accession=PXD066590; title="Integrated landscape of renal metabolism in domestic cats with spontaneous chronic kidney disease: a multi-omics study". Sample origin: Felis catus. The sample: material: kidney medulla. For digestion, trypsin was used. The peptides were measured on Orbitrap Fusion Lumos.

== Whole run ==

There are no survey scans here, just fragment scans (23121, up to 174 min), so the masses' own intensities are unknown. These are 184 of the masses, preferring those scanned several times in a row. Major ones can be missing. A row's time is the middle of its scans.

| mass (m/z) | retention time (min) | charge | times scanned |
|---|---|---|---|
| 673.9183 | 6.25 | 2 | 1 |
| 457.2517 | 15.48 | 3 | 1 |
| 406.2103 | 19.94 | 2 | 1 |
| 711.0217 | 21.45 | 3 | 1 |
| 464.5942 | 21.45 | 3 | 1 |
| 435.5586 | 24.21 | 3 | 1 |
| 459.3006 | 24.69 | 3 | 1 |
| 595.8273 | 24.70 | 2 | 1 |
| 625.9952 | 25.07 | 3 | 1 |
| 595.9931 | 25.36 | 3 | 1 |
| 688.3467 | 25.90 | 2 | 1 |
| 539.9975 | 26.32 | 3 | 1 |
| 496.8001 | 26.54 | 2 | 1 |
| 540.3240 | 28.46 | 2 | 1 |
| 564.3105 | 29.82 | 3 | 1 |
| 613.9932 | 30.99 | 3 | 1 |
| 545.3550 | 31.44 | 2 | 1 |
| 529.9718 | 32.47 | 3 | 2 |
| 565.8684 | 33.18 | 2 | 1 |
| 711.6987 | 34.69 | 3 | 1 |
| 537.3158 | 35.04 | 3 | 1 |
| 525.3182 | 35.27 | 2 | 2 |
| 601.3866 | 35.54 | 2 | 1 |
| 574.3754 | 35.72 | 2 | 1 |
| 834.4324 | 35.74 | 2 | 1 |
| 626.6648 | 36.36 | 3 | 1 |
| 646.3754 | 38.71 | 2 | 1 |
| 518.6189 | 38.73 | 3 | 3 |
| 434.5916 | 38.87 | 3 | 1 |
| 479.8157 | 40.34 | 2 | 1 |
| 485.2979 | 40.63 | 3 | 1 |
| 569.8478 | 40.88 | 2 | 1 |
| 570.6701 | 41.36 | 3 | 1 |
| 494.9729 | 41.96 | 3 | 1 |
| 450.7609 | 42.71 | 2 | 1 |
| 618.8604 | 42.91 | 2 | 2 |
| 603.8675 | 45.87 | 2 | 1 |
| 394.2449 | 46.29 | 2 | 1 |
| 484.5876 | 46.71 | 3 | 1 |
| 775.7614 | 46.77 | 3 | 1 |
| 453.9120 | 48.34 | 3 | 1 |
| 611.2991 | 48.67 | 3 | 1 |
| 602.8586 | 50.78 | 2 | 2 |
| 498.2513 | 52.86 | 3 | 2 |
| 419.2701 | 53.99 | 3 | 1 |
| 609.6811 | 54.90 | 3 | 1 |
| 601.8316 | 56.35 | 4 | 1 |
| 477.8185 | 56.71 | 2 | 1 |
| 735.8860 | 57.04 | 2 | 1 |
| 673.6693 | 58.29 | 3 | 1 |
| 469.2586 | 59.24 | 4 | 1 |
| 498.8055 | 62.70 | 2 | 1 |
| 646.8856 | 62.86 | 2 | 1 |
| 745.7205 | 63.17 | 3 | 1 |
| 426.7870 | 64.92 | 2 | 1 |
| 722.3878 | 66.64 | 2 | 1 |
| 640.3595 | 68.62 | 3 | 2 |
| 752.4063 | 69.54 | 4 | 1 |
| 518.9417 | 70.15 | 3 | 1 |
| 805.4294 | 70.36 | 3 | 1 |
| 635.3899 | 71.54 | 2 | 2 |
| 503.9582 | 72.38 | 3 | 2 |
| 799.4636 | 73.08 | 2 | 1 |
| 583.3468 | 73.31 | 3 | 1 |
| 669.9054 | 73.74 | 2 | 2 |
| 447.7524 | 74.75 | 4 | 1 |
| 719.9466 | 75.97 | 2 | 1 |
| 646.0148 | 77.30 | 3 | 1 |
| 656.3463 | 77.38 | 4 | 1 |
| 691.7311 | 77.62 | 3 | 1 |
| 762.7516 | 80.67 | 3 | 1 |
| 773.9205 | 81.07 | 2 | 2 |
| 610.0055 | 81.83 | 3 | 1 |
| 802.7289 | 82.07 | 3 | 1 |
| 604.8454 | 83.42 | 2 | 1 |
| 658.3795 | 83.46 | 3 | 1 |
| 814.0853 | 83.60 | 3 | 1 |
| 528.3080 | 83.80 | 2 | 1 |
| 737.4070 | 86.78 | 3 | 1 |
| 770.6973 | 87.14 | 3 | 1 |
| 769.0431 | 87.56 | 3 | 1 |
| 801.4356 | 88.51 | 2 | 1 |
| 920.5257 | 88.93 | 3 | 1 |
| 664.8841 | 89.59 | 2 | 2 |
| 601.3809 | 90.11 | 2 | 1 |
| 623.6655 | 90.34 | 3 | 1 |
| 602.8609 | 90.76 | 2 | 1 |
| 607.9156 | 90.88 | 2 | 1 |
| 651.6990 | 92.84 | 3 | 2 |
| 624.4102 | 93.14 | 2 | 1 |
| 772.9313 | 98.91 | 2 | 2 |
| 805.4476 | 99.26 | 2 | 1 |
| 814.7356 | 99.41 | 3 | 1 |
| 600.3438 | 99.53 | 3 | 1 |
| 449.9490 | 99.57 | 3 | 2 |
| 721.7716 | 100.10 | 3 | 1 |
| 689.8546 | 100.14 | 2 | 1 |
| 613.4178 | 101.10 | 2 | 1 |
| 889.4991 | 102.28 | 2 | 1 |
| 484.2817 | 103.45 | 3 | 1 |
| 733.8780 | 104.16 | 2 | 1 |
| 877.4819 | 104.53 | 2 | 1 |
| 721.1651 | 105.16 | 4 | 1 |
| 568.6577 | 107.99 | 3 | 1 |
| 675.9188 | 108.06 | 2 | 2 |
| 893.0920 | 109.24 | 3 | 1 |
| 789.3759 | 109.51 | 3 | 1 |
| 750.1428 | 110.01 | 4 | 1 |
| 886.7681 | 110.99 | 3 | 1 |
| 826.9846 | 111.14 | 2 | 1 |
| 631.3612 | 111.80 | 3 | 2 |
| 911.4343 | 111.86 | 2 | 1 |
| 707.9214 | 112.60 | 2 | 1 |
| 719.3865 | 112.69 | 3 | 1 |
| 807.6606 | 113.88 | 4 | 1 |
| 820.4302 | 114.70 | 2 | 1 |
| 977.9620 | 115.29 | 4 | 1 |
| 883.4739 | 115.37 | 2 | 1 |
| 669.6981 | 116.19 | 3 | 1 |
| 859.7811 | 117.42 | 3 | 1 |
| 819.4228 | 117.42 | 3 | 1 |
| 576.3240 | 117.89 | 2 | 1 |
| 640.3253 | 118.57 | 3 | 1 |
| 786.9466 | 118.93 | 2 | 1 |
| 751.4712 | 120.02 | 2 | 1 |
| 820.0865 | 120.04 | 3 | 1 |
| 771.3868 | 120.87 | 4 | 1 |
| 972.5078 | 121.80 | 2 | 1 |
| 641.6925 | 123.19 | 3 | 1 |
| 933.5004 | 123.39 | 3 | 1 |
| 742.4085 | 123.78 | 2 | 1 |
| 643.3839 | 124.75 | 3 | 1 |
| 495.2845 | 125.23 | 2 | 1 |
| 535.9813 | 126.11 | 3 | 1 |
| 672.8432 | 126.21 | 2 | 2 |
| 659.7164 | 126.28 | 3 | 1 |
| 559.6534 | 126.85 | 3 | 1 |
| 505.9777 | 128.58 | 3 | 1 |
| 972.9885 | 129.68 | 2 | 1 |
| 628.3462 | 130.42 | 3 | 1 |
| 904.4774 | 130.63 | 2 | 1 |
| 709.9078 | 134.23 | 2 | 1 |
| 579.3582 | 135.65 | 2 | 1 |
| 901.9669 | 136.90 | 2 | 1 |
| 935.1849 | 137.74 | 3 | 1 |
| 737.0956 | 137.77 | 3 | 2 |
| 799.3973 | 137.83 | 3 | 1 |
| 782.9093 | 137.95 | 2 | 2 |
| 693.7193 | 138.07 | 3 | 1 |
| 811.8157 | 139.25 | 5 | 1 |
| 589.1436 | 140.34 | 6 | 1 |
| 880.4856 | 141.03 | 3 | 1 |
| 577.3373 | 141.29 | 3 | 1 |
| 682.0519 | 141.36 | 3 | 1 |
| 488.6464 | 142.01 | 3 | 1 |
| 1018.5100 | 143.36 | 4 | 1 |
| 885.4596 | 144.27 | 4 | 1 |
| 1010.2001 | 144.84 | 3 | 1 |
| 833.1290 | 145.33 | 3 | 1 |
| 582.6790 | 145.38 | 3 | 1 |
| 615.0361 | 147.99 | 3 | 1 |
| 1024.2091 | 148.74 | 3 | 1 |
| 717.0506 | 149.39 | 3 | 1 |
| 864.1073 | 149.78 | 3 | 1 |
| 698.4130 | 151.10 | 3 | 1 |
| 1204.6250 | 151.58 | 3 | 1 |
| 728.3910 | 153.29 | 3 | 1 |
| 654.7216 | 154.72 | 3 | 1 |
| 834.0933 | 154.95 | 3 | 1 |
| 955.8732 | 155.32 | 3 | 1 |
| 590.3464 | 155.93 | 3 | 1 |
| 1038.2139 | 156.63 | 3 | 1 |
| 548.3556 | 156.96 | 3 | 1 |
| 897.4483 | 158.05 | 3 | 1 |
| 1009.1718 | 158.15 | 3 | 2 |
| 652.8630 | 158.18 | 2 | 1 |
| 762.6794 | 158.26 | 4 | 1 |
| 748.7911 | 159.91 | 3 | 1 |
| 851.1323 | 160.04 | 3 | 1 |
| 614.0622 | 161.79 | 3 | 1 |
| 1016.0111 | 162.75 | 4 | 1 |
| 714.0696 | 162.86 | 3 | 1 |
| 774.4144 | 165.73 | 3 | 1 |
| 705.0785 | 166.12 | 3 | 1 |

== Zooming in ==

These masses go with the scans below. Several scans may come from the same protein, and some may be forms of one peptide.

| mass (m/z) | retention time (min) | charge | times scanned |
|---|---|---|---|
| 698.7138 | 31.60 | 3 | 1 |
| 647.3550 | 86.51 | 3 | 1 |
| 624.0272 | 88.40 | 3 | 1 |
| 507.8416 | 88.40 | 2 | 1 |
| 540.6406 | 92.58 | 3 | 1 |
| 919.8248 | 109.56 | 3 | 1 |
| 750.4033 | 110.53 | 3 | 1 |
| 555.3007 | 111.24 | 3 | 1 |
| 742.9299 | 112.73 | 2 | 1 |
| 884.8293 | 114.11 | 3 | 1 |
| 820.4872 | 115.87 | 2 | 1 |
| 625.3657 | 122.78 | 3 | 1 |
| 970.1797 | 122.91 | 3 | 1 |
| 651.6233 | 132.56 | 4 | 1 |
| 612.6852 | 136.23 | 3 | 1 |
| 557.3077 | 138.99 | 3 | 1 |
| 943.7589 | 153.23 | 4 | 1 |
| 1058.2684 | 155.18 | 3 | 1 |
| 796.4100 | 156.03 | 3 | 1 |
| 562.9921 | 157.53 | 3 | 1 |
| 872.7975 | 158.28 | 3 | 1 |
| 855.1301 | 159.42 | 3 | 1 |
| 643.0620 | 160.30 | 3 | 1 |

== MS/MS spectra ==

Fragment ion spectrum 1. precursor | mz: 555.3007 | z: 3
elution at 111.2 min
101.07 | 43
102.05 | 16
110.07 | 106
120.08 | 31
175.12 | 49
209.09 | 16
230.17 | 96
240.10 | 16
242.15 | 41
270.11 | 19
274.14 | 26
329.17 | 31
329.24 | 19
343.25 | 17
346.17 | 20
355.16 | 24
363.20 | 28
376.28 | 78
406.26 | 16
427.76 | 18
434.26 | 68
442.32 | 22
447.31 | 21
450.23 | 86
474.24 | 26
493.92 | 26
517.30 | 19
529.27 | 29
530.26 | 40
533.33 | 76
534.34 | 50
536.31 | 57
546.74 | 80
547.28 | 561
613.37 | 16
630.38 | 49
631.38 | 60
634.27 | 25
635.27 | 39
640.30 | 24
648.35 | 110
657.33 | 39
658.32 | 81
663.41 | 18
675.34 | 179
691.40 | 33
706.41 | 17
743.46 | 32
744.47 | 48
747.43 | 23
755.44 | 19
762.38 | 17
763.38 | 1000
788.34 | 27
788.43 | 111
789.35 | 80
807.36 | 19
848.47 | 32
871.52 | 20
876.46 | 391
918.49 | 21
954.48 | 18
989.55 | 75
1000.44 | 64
Possible sequences:
1) [+229.1629]-GFVDDIIQPSSTR - 99%
From: Propionyl-CoA carboxylase beta chain, mitochondrial (PCCB, A0ABI7ZI80)
Annotation: 175.12 y1 | 363.20 y3 | 450.23 y4 | 547.28 y5 | 274.14 y5(2+) | 675.34 y6 | 788.43 y7 | 434.26 b2 | 533.33 b3 | 648.35 b4 | 763.38 b5 | 876.46 b6 | 989.55 b7 | 346.17 y3-17 | 529.27 y5-18 | 530.26 y5-17 | 657.33 y6-18 | 658.32 y6-17 | 329.17 y6-18(2+) | 406.26 a2 | 848.47 a6 | 242.15 int IQ | 101.07 imm(Q) | 120.08 imm(F) | 230.17 whole tag

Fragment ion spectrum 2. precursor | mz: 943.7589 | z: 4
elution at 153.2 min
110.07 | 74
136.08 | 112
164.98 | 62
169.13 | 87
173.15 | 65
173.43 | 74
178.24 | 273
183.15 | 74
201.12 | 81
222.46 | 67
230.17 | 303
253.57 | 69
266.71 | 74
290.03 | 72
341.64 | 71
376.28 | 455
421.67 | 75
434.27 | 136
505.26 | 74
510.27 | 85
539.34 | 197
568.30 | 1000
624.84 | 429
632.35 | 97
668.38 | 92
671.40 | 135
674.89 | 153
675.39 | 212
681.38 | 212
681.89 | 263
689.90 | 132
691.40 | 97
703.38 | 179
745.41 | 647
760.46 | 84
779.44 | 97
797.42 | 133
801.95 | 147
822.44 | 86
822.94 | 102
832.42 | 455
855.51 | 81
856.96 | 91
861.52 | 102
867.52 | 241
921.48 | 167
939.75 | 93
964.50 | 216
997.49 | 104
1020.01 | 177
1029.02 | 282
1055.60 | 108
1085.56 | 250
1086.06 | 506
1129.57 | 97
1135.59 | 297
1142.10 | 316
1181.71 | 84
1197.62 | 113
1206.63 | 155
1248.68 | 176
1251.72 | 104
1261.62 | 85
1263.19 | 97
Possible sequences:
1) [+229.1629]-RLEAAYSDLLQLLESEK[+229.1629]DLEEAEEYK[+229.1629] - 99%
From: Tubulin-specific chaperone A (TBCA, A0ABI7YUD5)
Annotation: 376.28 y1 | 539.34 y2 | 668.38 y3 | 797.42 y4 | 964.50 y12(2+) | 1029.02 y13(2+) | 1085.56 y14(2+) | 1142.10 y15(2+) | 1135.59 b8 | 568.30 b8(2+) | 1248.68 b9 | 624.84 b9(2+) | 681.38 b10(2+) | 745.41 b11(2+) | 801.95 b12(2+) | 1020.01 y13-18(2+) | 1197.62 y16-17(2+) | 703.38 int ESEK[+229.1629] | 136.08 imm(Y) | 230.17 whole tag | 681.89 b10(2+) isotope | 1086.06 y14(2+) isotope

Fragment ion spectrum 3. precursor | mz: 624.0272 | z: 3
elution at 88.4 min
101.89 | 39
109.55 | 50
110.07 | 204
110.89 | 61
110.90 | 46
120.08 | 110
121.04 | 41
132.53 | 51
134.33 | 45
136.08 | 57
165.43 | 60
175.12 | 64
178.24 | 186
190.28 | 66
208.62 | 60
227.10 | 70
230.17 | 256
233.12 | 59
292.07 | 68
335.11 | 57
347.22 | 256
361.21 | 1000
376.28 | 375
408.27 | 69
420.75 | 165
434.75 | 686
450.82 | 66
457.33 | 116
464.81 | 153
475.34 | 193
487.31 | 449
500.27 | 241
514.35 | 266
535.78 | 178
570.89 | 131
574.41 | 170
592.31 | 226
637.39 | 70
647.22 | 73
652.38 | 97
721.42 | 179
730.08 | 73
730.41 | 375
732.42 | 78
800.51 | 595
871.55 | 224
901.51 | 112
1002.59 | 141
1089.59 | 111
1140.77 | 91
Possible sequences:
1) [+229.1629]-VGTPHFMAPEVVK[+229.1629] - 99%
From: Calcium/calmodulin dependent serine protein kinase (CASK, A0ABI7VTE8)
Annotation: 376.28 y1 | 475.34 y2 | 574.41 y3 | 800.51 y5 | 871.55 y6 | 1002.59 y7 | 487.31 b3 | 721.42 b5 | 361.21 b5(2+) | 434.75 b6(2+) | 500.27 b7(2+) | 535.78 b8(2+) | 457.33 y2-18 | 227.10 int PE | 110.07 imm(H) | 120.08 imm(F) | 230.17 whole tag

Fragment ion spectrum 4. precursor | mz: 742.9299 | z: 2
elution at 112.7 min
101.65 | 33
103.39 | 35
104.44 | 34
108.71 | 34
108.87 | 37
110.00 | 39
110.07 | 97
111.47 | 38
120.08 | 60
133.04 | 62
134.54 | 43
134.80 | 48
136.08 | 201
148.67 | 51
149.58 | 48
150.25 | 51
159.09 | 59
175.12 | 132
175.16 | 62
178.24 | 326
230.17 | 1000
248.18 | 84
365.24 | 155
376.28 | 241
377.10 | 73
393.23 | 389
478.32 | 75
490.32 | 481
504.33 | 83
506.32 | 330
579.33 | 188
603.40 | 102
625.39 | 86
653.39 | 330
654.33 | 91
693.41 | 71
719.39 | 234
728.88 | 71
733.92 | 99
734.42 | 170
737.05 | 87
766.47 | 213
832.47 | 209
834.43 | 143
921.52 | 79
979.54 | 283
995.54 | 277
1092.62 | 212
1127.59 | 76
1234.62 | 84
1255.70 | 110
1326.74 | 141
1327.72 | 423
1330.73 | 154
Possible sequences:
1) [+229.1629]-YLFLNDNK[+229.1629] - 99%
From: LRRCT domain-containing protein (LRG1, A0ABI8ARC5)
Annotation: 376.28 y1 | 490.32 y2 | 719.39 y4 | 832.47 y5 | 979.54 y6 | 1092.62 y7 | 393.23 b1 | 506.32 b2 | 653.39 b3 | 766.47 b4 | 995.54 b6 | 365.24 a1 | 478.32 a2 | 625.39 a3 | 733.92 p-18(2+) | 734.42 p-17(2+) | 120.08 imm(F) | 136.08 imm(Y) | 230.17 whole tag

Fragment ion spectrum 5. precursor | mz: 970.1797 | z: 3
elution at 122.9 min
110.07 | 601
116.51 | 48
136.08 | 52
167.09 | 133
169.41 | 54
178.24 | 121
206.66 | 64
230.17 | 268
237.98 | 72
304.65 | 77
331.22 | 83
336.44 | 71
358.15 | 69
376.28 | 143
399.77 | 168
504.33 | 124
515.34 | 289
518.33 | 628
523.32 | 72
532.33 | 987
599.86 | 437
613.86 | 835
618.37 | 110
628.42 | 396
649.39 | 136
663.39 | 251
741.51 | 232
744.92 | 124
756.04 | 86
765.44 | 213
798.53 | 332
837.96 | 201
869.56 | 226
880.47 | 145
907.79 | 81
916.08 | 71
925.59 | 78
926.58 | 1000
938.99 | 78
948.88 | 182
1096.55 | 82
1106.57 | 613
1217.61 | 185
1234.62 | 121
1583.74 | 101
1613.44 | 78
Possible sequences:
1) [+229.1629]-TIAILGAGHYVYADQPEDFNQK[+229.1629] - 99%
From: 1-acylglycerol-3-phosphate O-acyltransferase ABHD5 (ABHD5, A0ABI7WDM3)
Annotation: 376.28 y1 | 504.33 y2 | 618.37 y3 | 765.44 y4 | 880.47 y5 | 1106.57 y7 | 1234.62 y8 | 1583.74 y11 | 331.22 b1 | 515.34 b3 | 628.42 b4 | 741.51 b5 | 798.53 b6 | 869.56 b7 | 926.58 b8 | 532.33 b9(2+) | 613.86 b10(2+) | 663.39 b11(2+) | 744.92 b12(2+) | 837.96 b14(2+) | 1217.61 y8-17 | 523.32 b9-18(2+) | 358.15 int GHY | 110.07 imm(H) | 136.08 imm(Y) | 230.17 whole tag

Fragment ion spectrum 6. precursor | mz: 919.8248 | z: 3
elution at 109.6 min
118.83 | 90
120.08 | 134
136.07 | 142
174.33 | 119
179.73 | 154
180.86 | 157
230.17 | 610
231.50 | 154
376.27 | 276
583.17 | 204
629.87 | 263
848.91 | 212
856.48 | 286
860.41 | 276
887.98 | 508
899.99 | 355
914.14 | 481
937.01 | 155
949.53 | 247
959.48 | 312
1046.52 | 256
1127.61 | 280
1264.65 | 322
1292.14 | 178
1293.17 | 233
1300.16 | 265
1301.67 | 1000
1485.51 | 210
Possible sequences:
1) [+229.1629]-NC[+57.0215]GGLEVSPNLEQLREENLK[+229.1629] - 90%
From: Arginine--tRNA ligase, cytoplasmic (WWC1, A0ABI7YVE8)
Annotation: 376.27 y1 | 629.87 y8(2+) | 856.48 y12(2+) | 899.99 y13(2+) | 949.53 y14(2+) | 1127.61 y18(2+) | 860.41 b6 | 959.48 b7 | 1046.52 b8 | 914.14 p-17(3+) | 230.17 whole tag

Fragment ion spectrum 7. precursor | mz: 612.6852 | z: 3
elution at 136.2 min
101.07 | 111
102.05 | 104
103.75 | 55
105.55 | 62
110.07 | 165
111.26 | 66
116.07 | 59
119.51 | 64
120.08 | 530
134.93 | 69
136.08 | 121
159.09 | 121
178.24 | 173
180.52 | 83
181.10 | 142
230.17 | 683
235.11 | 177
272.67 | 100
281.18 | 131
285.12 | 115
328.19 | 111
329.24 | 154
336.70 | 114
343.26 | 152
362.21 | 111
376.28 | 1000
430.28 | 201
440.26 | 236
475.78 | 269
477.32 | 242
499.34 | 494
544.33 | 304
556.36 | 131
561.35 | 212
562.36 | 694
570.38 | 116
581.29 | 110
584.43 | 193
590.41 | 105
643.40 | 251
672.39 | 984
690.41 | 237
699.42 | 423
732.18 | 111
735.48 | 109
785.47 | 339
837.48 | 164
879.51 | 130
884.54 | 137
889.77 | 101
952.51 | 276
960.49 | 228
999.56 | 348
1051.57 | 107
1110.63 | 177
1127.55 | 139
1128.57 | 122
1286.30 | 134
Possible sequences:
1) [+229.1629]-VTNQLVDFQWK[+229.1629] - 99%
From: COMM domain-containing protein 6 (COMMD6, A0ABI7VZT1)
Annotation: 376.28 y1 | 562.36 y2 | 690.41 y3 | 837.48 y4 | 952.51 y5 | 329.24 b1 | 430.28 b2 | 544.33 b3 | 672.39 b4 | 785.47 b5 | 884.54 b6 | 999.56 b7 | 328.19 int LVD | 101.07 imm(Q) | 120.08 imm(F) | 159.09 imm(W) | 230.17 whole tag

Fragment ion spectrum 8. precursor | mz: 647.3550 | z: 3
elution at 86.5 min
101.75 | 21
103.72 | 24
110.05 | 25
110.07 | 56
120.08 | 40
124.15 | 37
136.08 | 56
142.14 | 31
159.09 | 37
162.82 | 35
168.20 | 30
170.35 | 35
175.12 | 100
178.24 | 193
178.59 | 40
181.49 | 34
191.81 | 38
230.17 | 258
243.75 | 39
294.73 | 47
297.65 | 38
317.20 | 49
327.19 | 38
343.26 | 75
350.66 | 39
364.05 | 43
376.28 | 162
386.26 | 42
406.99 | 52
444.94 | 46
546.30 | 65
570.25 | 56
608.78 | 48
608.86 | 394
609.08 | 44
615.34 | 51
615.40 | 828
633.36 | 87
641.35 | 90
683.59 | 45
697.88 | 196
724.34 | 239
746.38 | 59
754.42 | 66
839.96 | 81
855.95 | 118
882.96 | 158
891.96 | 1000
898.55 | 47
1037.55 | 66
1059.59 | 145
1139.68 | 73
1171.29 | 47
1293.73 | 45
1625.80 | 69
Possible sequences:
1) [+229.1629]-SYEDLK[+229.1629]AELGNSR - 99%
From: Villin-1 (VIL1, A0ABI7YPH3)
Annotation: 175.12 y1 | 546.30 y5 | 746.38 y7 | 608.86 y9(2+) | 317.20 b1 | 724.34 b4 | 633.36 b7(2+) | 697.88 b8(2+) | 754.42 b9(2+) | 839.96 b11(2+) | 641.35 p-18(3+) | 136.08 imm(Y) | 230.17 whole tag

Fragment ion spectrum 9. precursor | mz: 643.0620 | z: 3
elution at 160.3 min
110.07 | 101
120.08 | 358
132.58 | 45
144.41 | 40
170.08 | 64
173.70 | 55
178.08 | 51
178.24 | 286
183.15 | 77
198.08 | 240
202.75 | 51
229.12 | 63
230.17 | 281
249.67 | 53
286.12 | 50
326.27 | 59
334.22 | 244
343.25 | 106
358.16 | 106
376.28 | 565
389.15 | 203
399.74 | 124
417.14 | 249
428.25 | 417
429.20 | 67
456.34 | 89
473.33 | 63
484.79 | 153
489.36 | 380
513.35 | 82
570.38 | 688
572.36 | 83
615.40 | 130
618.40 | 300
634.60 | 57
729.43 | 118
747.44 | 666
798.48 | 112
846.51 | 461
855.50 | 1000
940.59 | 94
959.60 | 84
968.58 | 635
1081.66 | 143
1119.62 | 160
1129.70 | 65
Possible sequences:
1) [+229.1629]-IINPMGLLVEELK[+229.1629] - 99%
From: Large ribosomal subunit protein mL44 (MRPL44, A0ABI7ZJE9)
Annotation: 376.28 y1 | 489.36 y2 | 618.40 y3 | 747.44 y4 | 846.51 y5 | 959.60 y6 | 1129.70 y8 | 343.25 b1 | 456.34 b2 | 570.38 b3 | 798.48 b5 | 855.50 b6 | 968.58 b7 | 1081.66 b8 | 729.43 y4-18 | 940.59 a7 | 229.12 int VE | 286.12 int PMG | 358.16 int VEE | 230.17 whole tag

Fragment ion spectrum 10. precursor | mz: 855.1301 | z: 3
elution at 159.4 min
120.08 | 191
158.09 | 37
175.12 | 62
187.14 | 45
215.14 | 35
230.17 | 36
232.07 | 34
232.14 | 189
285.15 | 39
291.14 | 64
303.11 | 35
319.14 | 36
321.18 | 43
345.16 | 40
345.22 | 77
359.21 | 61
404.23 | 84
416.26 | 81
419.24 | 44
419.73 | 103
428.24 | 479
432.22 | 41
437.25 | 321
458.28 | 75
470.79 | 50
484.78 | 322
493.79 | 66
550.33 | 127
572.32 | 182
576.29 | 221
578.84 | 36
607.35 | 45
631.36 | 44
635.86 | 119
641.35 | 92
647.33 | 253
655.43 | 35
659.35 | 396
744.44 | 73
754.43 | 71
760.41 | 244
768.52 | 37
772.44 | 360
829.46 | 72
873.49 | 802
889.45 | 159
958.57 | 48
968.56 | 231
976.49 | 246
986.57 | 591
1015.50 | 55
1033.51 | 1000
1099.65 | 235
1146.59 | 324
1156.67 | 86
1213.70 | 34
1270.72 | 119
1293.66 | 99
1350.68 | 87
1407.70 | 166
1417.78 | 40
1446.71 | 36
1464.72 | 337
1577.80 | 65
Possible sequences:
1) [+229.1629]-EVNSITIIGGGFLGSELAC[+57.0215]ALGR - 99%
From: Apoptosis inducing factor mitochondria associated 1 (AIFM1, A0ABI7W2A8)
Annotation: 175.12 y1 | 232.14 y2 | 345.22 y3 | 416.26 y4 | 576.29 y5 | 647.33 y6 | 760.41 y7 | 889.45 y8 | 976.49 y9 | 1033.51 y10 | 1146.59 y11 | 1293.66 y12 | 1350.68 y13 | 1407.70 y14 | 1464.72 y15 | 1577.80 y16 | 359.21 b1 | 458.28 b2 | 572.32 b3 | 659.35 b4 | 772.44 b5 | 873.49 b6 | 986.57 b7 | 1099.65 b8 | 1156.67 b9 | 1213.70 b10 | 1270.72 b11 | 1417.78 b12 | 158.09 y1-17 | 1015.50 y10-18 | 1446.71 y15-18 | 641.35 b4-18 | 754.43 b5-18 | 968.56 b7-18 | 631.36 a4 | 744.44 a5 | 958.57 a7 | 187.14 int IT-28 | 215.14 int IT | 232.07 int AC[+57.0215] | 285.15 int IGGG | 303.11 int AC[+57.0215]A | 319.14 int GGGF | 345.16 int LAC[+57.0215] | 120.08 imm(F) | 230.17 whole tag

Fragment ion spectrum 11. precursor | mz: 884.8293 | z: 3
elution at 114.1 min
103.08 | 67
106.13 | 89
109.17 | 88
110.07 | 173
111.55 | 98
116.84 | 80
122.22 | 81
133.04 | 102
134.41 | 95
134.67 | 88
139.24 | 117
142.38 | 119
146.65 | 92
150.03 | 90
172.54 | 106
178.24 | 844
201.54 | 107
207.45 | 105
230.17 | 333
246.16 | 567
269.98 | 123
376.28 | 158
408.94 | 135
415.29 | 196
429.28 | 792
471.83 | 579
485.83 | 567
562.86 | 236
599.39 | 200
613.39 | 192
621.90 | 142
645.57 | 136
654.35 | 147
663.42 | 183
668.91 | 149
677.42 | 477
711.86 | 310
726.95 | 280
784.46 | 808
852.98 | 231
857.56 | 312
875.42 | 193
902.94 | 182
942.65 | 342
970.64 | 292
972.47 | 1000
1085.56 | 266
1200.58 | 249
Possible sequences:
1) [+229.1629]-K[+229.1629]GVNLPGTQVDLPGLSEQDAR - 99%
From: Pyruvate kinase (PKLR, A0ABI7WY60)
Annotation: 246.16 y2 | 875.42 y8 | 972.47 y9 | 1085.56 y10 | 1200.58 y11 | 857.56 b4 | 429.28 b4(2+) | 970.64 b5 | 485.83 b5(2+) | 562.86 b7(2+) | 613.39 b8(2+) | 677.42 b9(2+) | 726.95 b10(2+) | 784.46 b11(2+) | 942.65 a5 | 230.17 whole tag

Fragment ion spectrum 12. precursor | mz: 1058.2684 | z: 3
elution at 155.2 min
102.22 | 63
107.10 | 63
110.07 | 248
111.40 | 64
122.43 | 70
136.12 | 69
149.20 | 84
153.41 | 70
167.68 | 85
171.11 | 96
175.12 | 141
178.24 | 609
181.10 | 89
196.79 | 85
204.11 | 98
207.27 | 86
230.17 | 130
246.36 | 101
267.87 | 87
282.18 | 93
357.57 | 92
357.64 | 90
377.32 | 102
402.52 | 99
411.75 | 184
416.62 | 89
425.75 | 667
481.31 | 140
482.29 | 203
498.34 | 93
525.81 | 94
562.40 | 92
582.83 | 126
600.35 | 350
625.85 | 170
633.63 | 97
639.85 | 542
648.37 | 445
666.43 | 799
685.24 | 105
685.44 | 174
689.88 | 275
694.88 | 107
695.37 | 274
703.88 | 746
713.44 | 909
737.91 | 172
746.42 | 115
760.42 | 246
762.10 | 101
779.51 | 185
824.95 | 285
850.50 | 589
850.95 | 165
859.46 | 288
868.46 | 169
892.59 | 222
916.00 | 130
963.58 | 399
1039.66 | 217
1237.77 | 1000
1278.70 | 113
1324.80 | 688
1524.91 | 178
Possible sequences:
1) [+229.1629]-LQELHLSNNQLESLSPTFLLPAPLLR - 99%
From: LRRCT domain-containing protein (LRG1, A0ABI8ARC5)
Annotation: 175.12 y1 | 498.34 y4 | 666.43 y6 | 779.51 y7 | 892.59 y8 | 1039.66 y9 | 1237.77 y11 | 1324.80 y12 | 1524.91 y14 | 600.35 b3 | 713.44 b4 | 850.50 b5 | 425.75 b5(2+) | 963.58 b6 | 482.29 b6(2+) | 525.81 b7(2+) | 582.83 b8(2+) | 1278.70 b9 | 639.85 b9(2+) | 703.88 b10(2+) | 760.42 b11(2+) | 824.95 b12(2+) | 868.46 b13(2+) | 481.31 y4-17 | 694.88 b10-18(2+) | 695.37 b10-17(2+) | 859.46 b13-18(2+) | 916.00 b14-18(2+) | 685.44 a4 | 282.18 int LPA | 110.07 imm(H) | 230.17 whole tag

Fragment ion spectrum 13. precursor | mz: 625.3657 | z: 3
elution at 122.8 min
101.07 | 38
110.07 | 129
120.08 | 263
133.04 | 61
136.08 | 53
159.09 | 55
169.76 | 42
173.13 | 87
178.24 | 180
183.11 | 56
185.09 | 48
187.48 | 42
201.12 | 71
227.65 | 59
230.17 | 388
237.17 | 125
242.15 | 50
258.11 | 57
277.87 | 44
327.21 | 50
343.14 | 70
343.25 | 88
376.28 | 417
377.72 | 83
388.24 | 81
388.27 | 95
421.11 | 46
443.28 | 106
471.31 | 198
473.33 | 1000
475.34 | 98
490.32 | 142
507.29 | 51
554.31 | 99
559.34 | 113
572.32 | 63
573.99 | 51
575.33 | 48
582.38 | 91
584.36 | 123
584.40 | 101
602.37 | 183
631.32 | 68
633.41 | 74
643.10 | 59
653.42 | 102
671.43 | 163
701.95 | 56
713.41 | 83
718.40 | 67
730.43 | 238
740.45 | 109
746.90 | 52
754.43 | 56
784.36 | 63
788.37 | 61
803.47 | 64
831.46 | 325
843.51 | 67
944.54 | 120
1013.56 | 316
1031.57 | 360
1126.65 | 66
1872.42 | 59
Possible sequences:
1) [+229.1629]-IQLSC[+57.0215]LSIQEPK[+229.1629] - 99%
From: CST complex subunit CTC1 (CTC1, A0ABI8AJV6)
Annotation: 376.28 y1 | 473.33 y2 | 237.17 y2(2+) | 602.37 y3 | 730.43 y4 | 843.51 y5 | 343.25 b1 | 471.31 b2 | 584.40 b3 | 671.43 b4 | 831.46 b5 | 944.54 b6 | 1031.57 b7 | 584.36 y3-18 | 713.41 y4-17 | 653.42 b4-18 | 1013.56 b7-18 | 1126.65 b8-18 | 803.47 a5 | 173.13 int LS-28 | 183.11 int LS-18 | 201.12 int LS | 242.15 int QL | 258.11 int QE | 101.07 imm(Q) | 133.04 imm(C(cam)) | 230.17 whole tag

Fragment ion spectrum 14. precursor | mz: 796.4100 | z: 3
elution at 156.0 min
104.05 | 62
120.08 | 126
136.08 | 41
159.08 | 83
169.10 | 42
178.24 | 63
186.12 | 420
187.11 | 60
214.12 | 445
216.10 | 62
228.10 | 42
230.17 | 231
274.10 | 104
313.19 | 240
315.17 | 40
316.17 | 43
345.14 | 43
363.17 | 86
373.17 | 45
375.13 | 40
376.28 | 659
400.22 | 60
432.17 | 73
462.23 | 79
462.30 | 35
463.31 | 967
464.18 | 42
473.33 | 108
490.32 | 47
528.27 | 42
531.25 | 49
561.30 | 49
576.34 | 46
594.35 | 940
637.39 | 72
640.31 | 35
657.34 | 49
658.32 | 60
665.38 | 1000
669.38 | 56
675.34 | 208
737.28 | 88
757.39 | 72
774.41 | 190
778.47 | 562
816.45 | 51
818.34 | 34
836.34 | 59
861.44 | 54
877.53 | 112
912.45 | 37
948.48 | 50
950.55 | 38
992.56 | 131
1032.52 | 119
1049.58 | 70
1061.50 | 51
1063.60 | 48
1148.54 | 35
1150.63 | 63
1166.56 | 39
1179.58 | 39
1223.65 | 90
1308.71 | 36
Possible sequences:
1) NVVSQFVSSMSASADVLAMSK[+229.1629] - 99%
From: Cytochrome b-c1 complex subunit Rieske, mitochondrial (UQCRFS1, A0ABI7W692)
Annotation: 376.28 y1 | 463.31 y2 | 594.35 y3 | 665.38 y4 | 778.47 y5 | 877.53 y6 | 992.56 y7 | 1063.60 y8 | 1150.63 y9 | 1308.71 y11 | 214.12 b2 | 313.19 b3 | 400.22 b4 | 528.27 b5 | 675.34 b6 | 774.41 b7 | 861.44 b8 | 948.48 b9 | 1166.56 b11 | 576.34 y3-18 | 657.34 b6-18 | 658.32 b6-17 | 757.39 b7-17 | 1061.50 b10-18 | 1148.54 b11-18 | 186.12 a2 | 159.08 int SA | 169.10 int VS-18 | 187.11 int VS | 216.10 int SQ | 274.10 int SAD | 315.17 int VSQ | 316.17 int LAM | 345.14 int ASAD | 363.17 int SQF | 373.17 int SADV | 462.23 int VSQF | 104.05 imm(M) | 120.08 imm(F) | 230.17 whole tag

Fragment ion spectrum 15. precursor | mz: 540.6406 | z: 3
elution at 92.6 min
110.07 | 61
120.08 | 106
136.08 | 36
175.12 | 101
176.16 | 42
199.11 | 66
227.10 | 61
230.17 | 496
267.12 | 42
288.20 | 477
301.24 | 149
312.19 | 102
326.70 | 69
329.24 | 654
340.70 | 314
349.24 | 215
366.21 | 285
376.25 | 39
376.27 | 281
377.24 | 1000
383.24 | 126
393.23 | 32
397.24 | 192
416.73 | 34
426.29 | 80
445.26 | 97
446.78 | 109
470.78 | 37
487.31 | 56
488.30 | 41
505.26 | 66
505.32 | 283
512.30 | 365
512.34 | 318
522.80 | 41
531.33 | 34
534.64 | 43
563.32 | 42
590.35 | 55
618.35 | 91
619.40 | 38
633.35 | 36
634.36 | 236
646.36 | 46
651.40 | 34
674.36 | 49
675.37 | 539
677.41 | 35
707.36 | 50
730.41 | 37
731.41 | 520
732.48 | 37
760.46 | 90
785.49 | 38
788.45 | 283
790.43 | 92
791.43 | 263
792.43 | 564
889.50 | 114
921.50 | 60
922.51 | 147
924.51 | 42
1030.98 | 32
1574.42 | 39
Possible sequences:
1) [+229.1629]-MSGLGLTPEEK[+229.1629] - 99%
From: Apoptosis inducing factor mitochondria associated 1 (AIFM1, A0ABI7W2A8)
Annotation: 376.27 y1 | 505.32 y2 | 634.36 y3 | 731.41 y4 | 366.21 y4(2+) | 416.73 y5(2+) | 505.26 b3 | 618.35 b4 | 675.37 b5 | 788.45 b6 | 889.50 b7 | 487.31 y2-18 | 590.35 a4 | 760.46 a6 | 534.64 p-18(3+) | 312.19 int LTP | 230.17 whole tag

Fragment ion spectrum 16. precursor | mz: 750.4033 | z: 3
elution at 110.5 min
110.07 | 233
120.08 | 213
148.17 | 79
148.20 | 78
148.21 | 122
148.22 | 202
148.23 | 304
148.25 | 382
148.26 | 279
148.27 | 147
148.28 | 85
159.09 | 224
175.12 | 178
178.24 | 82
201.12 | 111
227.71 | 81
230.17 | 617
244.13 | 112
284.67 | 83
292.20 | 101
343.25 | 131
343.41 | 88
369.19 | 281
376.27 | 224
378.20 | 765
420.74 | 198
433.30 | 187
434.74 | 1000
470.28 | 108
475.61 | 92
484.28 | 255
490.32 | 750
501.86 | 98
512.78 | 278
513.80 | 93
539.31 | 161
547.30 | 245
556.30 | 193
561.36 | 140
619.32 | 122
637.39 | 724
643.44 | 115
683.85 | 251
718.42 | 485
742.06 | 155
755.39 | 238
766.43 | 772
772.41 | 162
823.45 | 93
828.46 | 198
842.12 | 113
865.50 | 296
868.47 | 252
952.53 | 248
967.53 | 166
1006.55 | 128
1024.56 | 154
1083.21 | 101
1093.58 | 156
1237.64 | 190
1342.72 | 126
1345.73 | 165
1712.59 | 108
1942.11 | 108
Possible sequences:
1) [+229.1629]-TAHSELVGSWSVEFGGK[+229.1629] - 99%
From: NIPSNAP domain-containing protein (NIPSNAP3B, A0ABI7WQD2)
Annotation: 376.27 y1 | 433.30 y2 | 490.32 y3 | 637.39 y4 | 766.43 y5 | 865.50 y6 | 952.53 y7 | 539.31 b3 | 755.39 b5 | 378.20 b5(2+) | 868.47 b6 | 434.74 b6(2+) | 967.53 b7 | 484.28 b7(2+) | 1024.56 b8 | 512.78 b8(2+) | 556.30 b9(2+) | 369.19 b5-18(2+) | 1006.55 b8-18 | 1093.58 b9-18 | 547.30 b9-18(2+) | 683.85 b11-18(2+) | 244.13 int VGS | 110.07 imm(H) | 120.08 imm(F) | 159.09 imm(W) | 230.17 whole tag

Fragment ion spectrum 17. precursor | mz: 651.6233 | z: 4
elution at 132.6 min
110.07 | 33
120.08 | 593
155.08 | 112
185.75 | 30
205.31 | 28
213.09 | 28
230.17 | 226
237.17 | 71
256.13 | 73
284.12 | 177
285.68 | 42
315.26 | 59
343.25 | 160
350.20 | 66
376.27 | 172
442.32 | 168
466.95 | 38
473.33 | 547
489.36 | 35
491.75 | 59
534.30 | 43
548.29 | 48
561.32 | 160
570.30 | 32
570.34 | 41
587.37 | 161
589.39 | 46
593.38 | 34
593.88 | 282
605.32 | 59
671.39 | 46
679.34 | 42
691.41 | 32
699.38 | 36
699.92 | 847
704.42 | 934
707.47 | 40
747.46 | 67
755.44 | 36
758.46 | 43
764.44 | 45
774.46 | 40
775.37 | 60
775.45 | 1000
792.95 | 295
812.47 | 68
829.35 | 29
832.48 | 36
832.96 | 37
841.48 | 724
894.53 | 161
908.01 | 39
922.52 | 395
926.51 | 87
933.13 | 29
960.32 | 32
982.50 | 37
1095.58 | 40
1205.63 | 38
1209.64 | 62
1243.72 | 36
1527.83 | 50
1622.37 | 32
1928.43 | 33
Possible sequences:
1) [+229.1629]-IVFDAFPGEPDK[+229.1629]ELNPK[+229.1629] - 99%
From: tRNA-binding domain-containing protein (AIMP1, A0ABI7ZJ97)
Annotation: 376.27 y1 | 473.33 y2 | 237.17 y2(2+) | 587.37 y3 | 593.88 y6(2+) | 699.92 y8(2+) | 466.95 y8(3+) | 764.44 y9(2+) | 792.95 y10(2+) | 841.48 y11(2+) | 561.32 y11(3+) | 343.25 b1 | 442.32 b2 | 589.39 b3 | 704.42 b4 | 775.45 b5 | 922.52 b6 | 1205.63 b9 | 570.34 y3-17 | 285.68 y3-17(2+) | 812.47 y5-17 | 691.41 y8-17(2+) | 755.44 y9-18(2+) | 832.48 y11-18(2+) | 832.96 y11-17(2+) | 315.26 a1 | 747.46 a5 | 894.53 a6 | 155.08 int PG | 213.09 int PD | 284.12 int PGE | 926.51 int PDK[+229.1629]ELN | 120.08 imm(F) | 230.17 whole tag

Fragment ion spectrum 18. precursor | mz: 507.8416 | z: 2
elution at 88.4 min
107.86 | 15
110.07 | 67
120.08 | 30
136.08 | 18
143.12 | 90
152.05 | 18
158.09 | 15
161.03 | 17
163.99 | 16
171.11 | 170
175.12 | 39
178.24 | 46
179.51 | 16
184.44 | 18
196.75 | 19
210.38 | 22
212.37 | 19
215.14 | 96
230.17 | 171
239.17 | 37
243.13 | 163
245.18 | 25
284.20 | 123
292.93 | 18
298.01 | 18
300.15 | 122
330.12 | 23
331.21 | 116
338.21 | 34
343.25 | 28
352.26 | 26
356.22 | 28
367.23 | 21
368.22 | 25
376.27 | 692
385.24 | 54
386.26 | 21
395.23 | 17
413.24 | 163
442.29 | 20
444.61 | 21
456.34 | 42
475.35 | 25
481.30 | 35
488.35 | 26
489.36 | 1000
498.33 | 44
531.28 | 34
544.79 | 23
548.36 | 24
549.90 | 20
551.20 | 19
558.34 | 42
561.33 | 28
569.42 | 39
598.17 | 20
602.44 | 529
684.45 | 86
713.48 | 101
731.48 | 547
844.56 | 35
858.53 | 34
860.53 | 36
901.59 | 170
Possible sequences:
1) IGIEIIK[+229.1629] - 99%
From: 60 kDa heat shock protein, mitochondrial (A0ABI7YC12)
Annotation: 376.27 y1 | 489.36 y2 | 602.44 y3 | 731.48 y4 | 844.56 y5 | 901.59 y6 | 171.11 b2 | 284.20 b3 | 413.24 b4 | 713.48 y4-18 | 442.29 y6-18(2+) | 395.23 b4-18 | 143.12 a2 | 385.24 a4 | 215.14 int IE-28 | 243.13 int IE | 300.15 int GIE | 338.21 int IEI-18 | 356.22 int IEI | 230.17 whole tag

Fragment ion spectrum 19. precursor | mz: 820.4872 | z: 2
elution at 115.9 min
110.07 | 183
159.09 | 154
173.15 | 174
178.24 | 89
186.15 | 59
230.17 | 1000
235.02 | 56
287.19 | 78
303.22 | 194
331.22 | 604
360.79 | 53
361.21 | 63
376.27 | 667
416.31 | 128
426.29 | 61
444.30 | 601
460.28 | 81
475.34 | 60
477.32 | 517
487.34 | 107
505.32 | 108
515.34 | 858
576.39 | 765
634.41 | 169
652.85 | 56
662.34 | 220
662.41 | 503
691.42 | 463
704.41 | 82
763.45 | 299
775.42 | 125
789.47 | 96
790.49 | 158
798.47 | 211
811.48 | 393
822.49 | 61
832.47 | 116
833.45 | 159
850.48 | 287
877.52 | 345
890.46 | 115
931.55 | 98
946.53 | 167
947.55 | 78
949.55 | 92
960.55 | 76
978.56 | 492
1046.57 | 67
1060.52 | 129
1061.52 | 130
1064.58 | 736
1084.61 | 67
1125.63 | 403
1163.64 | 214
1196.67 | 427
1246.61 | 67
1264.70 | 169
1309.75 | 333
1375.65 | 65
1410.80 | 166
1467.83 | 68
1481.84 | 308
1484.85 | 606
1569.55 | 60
Possible sequences:
1) [+229.1629]-TLAFTSVDVTK[+229.1629] - 99%
From: Thioesterase domain-containing protein (ACOT13, A0ABI7ZDU6)
Annotation: 376.27 y1 | 477.32 y2 | 576.39 y3 | 691.42 y4 | 790.49 y5 | 877.52 y6 | 978.56 y7 | 1125.63 y8 | 1196.67 y9 | 1309.75 y10 | 331.22 b1 | 444.30 b2 | 515.34 b3 | 662.41 b4 | 763.45 b5 | 850.48 b6 | 949.55 b7 | 1064.58 b8 | 1163.64 b9 | 1264.70 b10 | 960.55 y7-18 | 426.29 b2-18 | 832.47 b6-18 | 931.55 b7-18 | 1046.57 b8-18 | 303.22 a1 | 416.31 a2 | 487.34 a3 | 634.41 a4 | 822.49 a6 | 811.48 p-18(2+) | 230.17 whole tag

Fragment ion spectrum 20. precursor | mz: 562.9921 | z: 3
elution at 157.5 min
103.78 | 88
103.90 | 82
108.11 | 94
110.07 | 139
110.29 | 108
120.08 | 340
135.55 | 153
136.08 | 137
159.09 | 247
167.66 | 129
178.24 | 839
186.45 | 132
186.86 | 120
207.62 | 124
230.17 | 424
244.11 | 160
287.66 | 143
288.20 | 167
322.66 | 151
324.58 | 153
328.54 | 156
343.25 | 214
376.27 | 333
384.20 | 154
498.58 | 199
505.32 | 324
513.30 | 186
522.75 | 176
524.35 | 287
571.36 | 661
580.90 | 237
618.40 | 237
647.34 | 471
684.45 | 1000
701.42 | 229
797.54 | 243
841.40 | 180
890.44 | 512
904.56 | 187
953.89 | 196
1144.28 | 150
Possible sequences:
1) [+229.1629]-LVELLGWTEELR - 99%
From: Deacetylase sirtuin-type domain-containing protein (SIRT3, A0ABI7W4V8)
Annotation: 288.20 y2 | 647.34 y5 | 890.44 y7 | 343.25 b1 | 571.36 b3 | 684.45 b4 | 797.54 b5 | 159.09 imm(W) | 230.17 whole tag

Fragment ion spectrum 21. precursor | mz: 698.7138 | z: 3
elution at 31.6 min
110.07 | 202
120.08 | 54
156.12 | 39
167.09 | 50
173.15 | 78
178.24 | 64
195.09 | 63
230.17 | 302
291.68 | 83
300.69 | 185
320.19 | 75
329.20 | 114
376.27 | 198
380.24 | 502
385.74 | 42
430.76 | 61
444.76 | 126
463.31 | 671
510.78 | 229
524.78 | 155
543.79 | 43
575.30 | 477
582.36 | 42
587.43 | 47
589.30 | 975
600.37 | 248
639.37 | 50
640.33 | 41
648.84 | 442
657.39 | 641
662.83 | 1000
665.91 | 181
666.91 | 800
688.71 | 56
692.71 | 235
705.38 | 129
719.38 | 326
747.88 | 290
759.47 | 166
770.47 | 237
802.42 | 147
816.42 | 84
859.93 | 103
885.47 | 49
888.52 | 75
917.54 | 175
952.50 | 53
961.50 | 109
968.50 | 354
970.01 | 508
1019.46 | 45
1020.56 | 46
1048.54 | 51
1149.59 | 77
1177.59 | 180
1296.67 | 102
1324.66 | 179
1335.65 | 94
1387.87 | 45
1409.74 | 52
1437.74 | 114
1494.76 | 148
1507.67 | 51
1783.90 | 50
Possible sequences:
1) [+229.1629]-K[+229.1629]GDEC[+57.0215]EFLGHSK[+229.1629] - 99%
From: Elongation factor Tu (TUFM, A0ABI7Z494)
Annotation: 376.27 y1 | 463.31 y2 | 600.37 y3 | 300.69 y3(2+) | 657.39 y4 | 329.20 y4(2+) | 770.47 y5 | 385.74 y5(2+) | 917.54 y6 | 1335.65 y9 | 587.43 b1 | 759.47 b3 | 380.24 b3(2+) | 888.52 b4 | 444.76 b4(2+) | 1048.54 b5 | 524.78 b5(2+) | 1177.59 b6 | 589.30 b6(2+) | 1324.66 b7 | 662.83 b7(2+) | 1437.74 b8 | 719.38 b8(2+) | 1494.76 b9 | 747.88 b9(2+) | 816.42 b10(2+) | 859.93 b11(2+) | 582.36 y3-18 | 291.68 y3-18(2+) | 639.37 y4-18 | 320.19 y4-18(2+) | 1149.59 a6 | 1296.67 a7 | 692.71 p-18(3+) | 167.09 int GH-28 | 195.09 int GH | 110.07 imm(H) | 120.08 imm(F) | 230.17 whole tag

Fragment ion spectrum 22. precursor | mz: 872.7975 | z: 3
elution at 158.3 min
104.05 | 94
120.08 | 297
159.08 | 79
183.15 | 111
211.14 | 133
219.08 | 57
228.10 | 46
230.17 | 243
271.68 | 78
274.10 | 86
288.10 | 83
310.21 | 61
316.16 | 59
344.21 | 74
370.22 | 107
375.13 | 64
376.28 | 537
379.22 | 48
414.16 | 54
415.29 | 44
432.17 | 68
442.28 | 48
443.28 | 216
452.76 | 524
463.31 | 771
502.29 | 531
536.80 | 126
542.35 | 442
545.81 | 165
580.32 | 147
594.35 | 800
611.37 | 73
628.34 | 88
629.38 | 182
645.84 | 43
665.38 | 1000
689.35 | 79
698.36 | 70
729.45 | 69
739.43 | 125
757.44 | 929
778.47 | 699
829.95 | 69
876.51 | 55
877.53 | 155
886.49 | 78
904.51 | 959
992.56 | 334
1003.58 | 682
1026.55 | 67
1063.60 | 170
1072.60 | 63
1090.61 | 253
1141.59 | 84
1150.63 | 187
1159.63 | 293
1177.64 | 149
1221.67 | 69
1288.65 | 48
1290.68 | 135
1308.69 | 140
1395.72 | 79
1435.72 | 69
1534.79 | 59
Against scan 14, this peptide measures about 229.16 Da heavier. The peaks in common include scan 14's y2, y3, y4, y5, y6, y7, y8 and y9. Moved by the same mass: scan 14's b2 to 443.28, b3 to 542.35, b4 to 629.38, b5 to 757.44, b6 to 904.51.
Possible sequences:
1) [+229.1629]-NVVSQFVSSMSASADVLAMSK[+229.1629] - 99%
From: Cytochrome b-c1 complex subunit Rieske, mitochondrial (UQCRFS1, A0ABI7W692)
Annotation: 376.28 y1 | 463.31 y2 | 594.35 y3 | 665.38 y4 | 778.47 y5 | 877.53 y6 | 992.56 y7 | 1063.60 y8 | 1150.63 y9 | 1221.67 y10 | 344.21 b1 | 443.28 b2 | 542.35 b3 | 629.38 b4 | 757.44 b5 | 904.51 b6 | 1003.58 b7 | 1090.61 b8 | 1177.64 b9 | 1308.69 b10 | 1395.72 b11 | 611.37 b4-18 | 739.43 b5-18 | 1072.60 b8-18 | 1159.63 b9-18 | 1290.68 b10-18 | 415.29 a2 | 729.45 a5 | 876.51 a6 | 159.08 int SA | 219.08 int SM | 274.10 int SAD | 104.05 imm(M) | 120.08 imm(F) | 230.17 whole tag

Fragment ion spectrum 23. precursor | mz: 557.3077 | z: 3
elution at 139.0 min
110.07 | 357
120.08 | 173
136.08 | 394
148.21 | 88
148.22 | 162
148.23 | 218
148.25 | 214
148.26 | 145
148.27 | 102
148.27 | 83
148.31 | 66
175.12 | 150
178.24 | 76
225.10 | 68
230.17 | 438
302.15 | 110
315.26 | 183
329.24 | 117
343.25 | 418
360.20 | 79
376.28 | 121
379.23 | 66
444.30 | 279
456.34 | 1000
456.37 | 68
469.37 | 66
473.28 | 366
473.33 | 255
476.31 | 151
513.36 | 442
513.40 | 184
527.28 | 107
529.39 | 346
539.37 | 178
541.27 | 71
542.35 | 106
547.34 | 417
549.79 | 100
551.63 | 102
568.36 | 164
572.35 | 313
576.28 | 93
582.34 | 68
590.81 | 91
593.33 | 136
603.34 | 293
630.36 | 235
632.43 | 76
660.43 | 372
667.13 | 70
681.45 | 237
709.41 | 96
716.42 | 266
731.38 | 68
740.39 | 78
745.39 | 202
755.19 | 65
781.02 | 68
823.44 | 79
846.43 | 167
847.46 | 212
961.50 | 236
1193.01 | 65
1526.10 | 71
Possible sequences:
1) [+229.1629]-LMEIMNHVLGQR - 99%
From: Villin-1 (VIL1, A0ABI7YPH3)
Annotation: 175.12 y1 | 360.20 y3 | 473.28 y4 | 572.35 y5 | 709.41 y6 | 823.44 y7 | 343.25 b1 | 603.34 b3 | 716.42 b4 | 847.46 b5 | 961.50 b6 | 549.79 b7(2+) | 541.27 b7-17(2+) | 590.81 b8-17(2+) | 315.26 a1 | 551.63 p-17(3+) | 110.07 imm(H) | 230.17 whole tag

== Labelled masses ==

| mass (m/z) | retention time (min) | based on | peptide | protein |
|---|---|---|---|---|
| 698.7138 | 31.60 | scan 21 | [+229.1629]-K[+229.1629]GDEC[+57.0215]EFLGHSK[+229.1629] | TUFM |
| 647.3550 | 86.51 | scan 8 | [+229.1629]-SYEDLK[+229.1629]AELGNSR | VIL1 |
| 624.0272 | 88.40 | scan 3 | [+229.1629]-VGTPHFMAPEVVK[+229.1629] | CASK |
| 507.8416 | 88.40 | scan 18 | IGIEIIK[+229.1629] | 60 kDa heat shock protein, mitochondrial (A0ABI7YC12) |
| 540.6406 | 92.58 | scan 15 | [+229.1629]-MSGLGLTPEEK[+229.1629] | AIFM1 |
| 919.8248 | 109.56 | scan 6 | [+229.1629]-NC[+57.0215]GGLEVSPNLEQLREENLK[+229.1629] | WWC1 |
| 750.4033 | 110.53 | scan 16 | [+229.1629]-TAHSELVGSWSVEFGGK[+229.1629] | NIPSNAP3B |
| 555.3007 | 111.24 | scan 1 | [+229.1629]-GFVDDIIQPSSTR | PCCB |
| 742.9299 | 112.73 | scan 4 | [+229.1629]-YLFLNDNK[+229.1629] | LRG1 |
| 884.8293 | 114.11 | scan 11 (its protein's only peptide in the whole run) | [+229.1629]-K[+229.1629]GVNLPGTQVDLPGLSEQDAR | PKLR (rests on one peptide) |
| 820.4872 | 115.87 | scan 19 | [+229.1629]-TLAFTSVDVTK[+229.1629] | ACOT13 |
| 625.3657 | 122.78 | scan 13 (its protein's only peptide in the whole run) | [+229.1629]-IQLSC[+57.0215]LSIQEPK[+229.1629] | CTC1 (rests on one peptide) |
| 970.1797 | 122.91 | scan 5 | [+229.1629]-TIAILGAGHYVYADQPEDFNQK[+229.1629] | ABHD5 |
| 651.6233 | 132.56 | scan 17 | [+229.1629]-IVFDAFPGEPDK[+229.1629]ELNPK[+229.1629] | AIMP1 |
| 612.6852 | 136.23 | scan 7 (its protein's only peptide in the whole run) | [+229.1629]-VTNQLVDFQWK[+229.1629] | COMMD6 (rests on one peptide) |
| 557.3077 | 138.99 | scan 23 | [+229.1629]-LMEIMNHVLGQR | VIL1 |
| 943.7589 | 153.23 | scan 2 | [+229.1629]-RLEAAYSDLLQLLESEK[+229.1629]DLEEAEEYK[+229.1629] | TBCA |
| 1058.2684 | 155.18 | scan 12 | [+229.1629]-LQELHLSNNQLESLSPTFLLPAPLLR | LRG1 |
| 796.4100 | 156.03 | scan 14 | NVVSQFVSSMSASADVLAMSK[+229.1629] | UQCRFS1 |
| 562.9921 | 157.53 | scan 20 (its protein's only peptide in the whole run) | [+229.1629]-LVELLGWTEELR | SIRT3 (rests on one peptide) |
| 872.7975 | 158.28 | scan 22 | [+229.1629]-NVVSQFVSSMSASADVLAMSK[+229.1629] | UQCRFS1 |
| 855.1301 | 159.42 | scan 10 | [+229.1629]-EVNSITIIGGGFLGSELAC[+57.0215]ALGR | AIFM1 |
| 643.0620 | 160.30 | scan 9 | [+229.1629]-IINPMGLLVEELK[+229.1629] | MRPL44 |

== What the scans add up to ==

- Scans 4 and 12: 2 peptides of LRRCT domain-containing protein (LRG1, A0ABI8ARC5). These scans cover residues 168-193 and 314-321 of its 420 residues.
- Scans 8 and 23: 2 peptides of Villin-1 (VIL1, A0ABI7YPH3). These scans cover residues 222-233 and 724-736 of its 827 residues.
- Scans 10 and 15: 2 peptides of Apoptosis inducing factor mitochondria associated 1 (AIFM1, A0ABI7W2A8). These scans cover residues 116-126 and 316-338 of its 630 residues.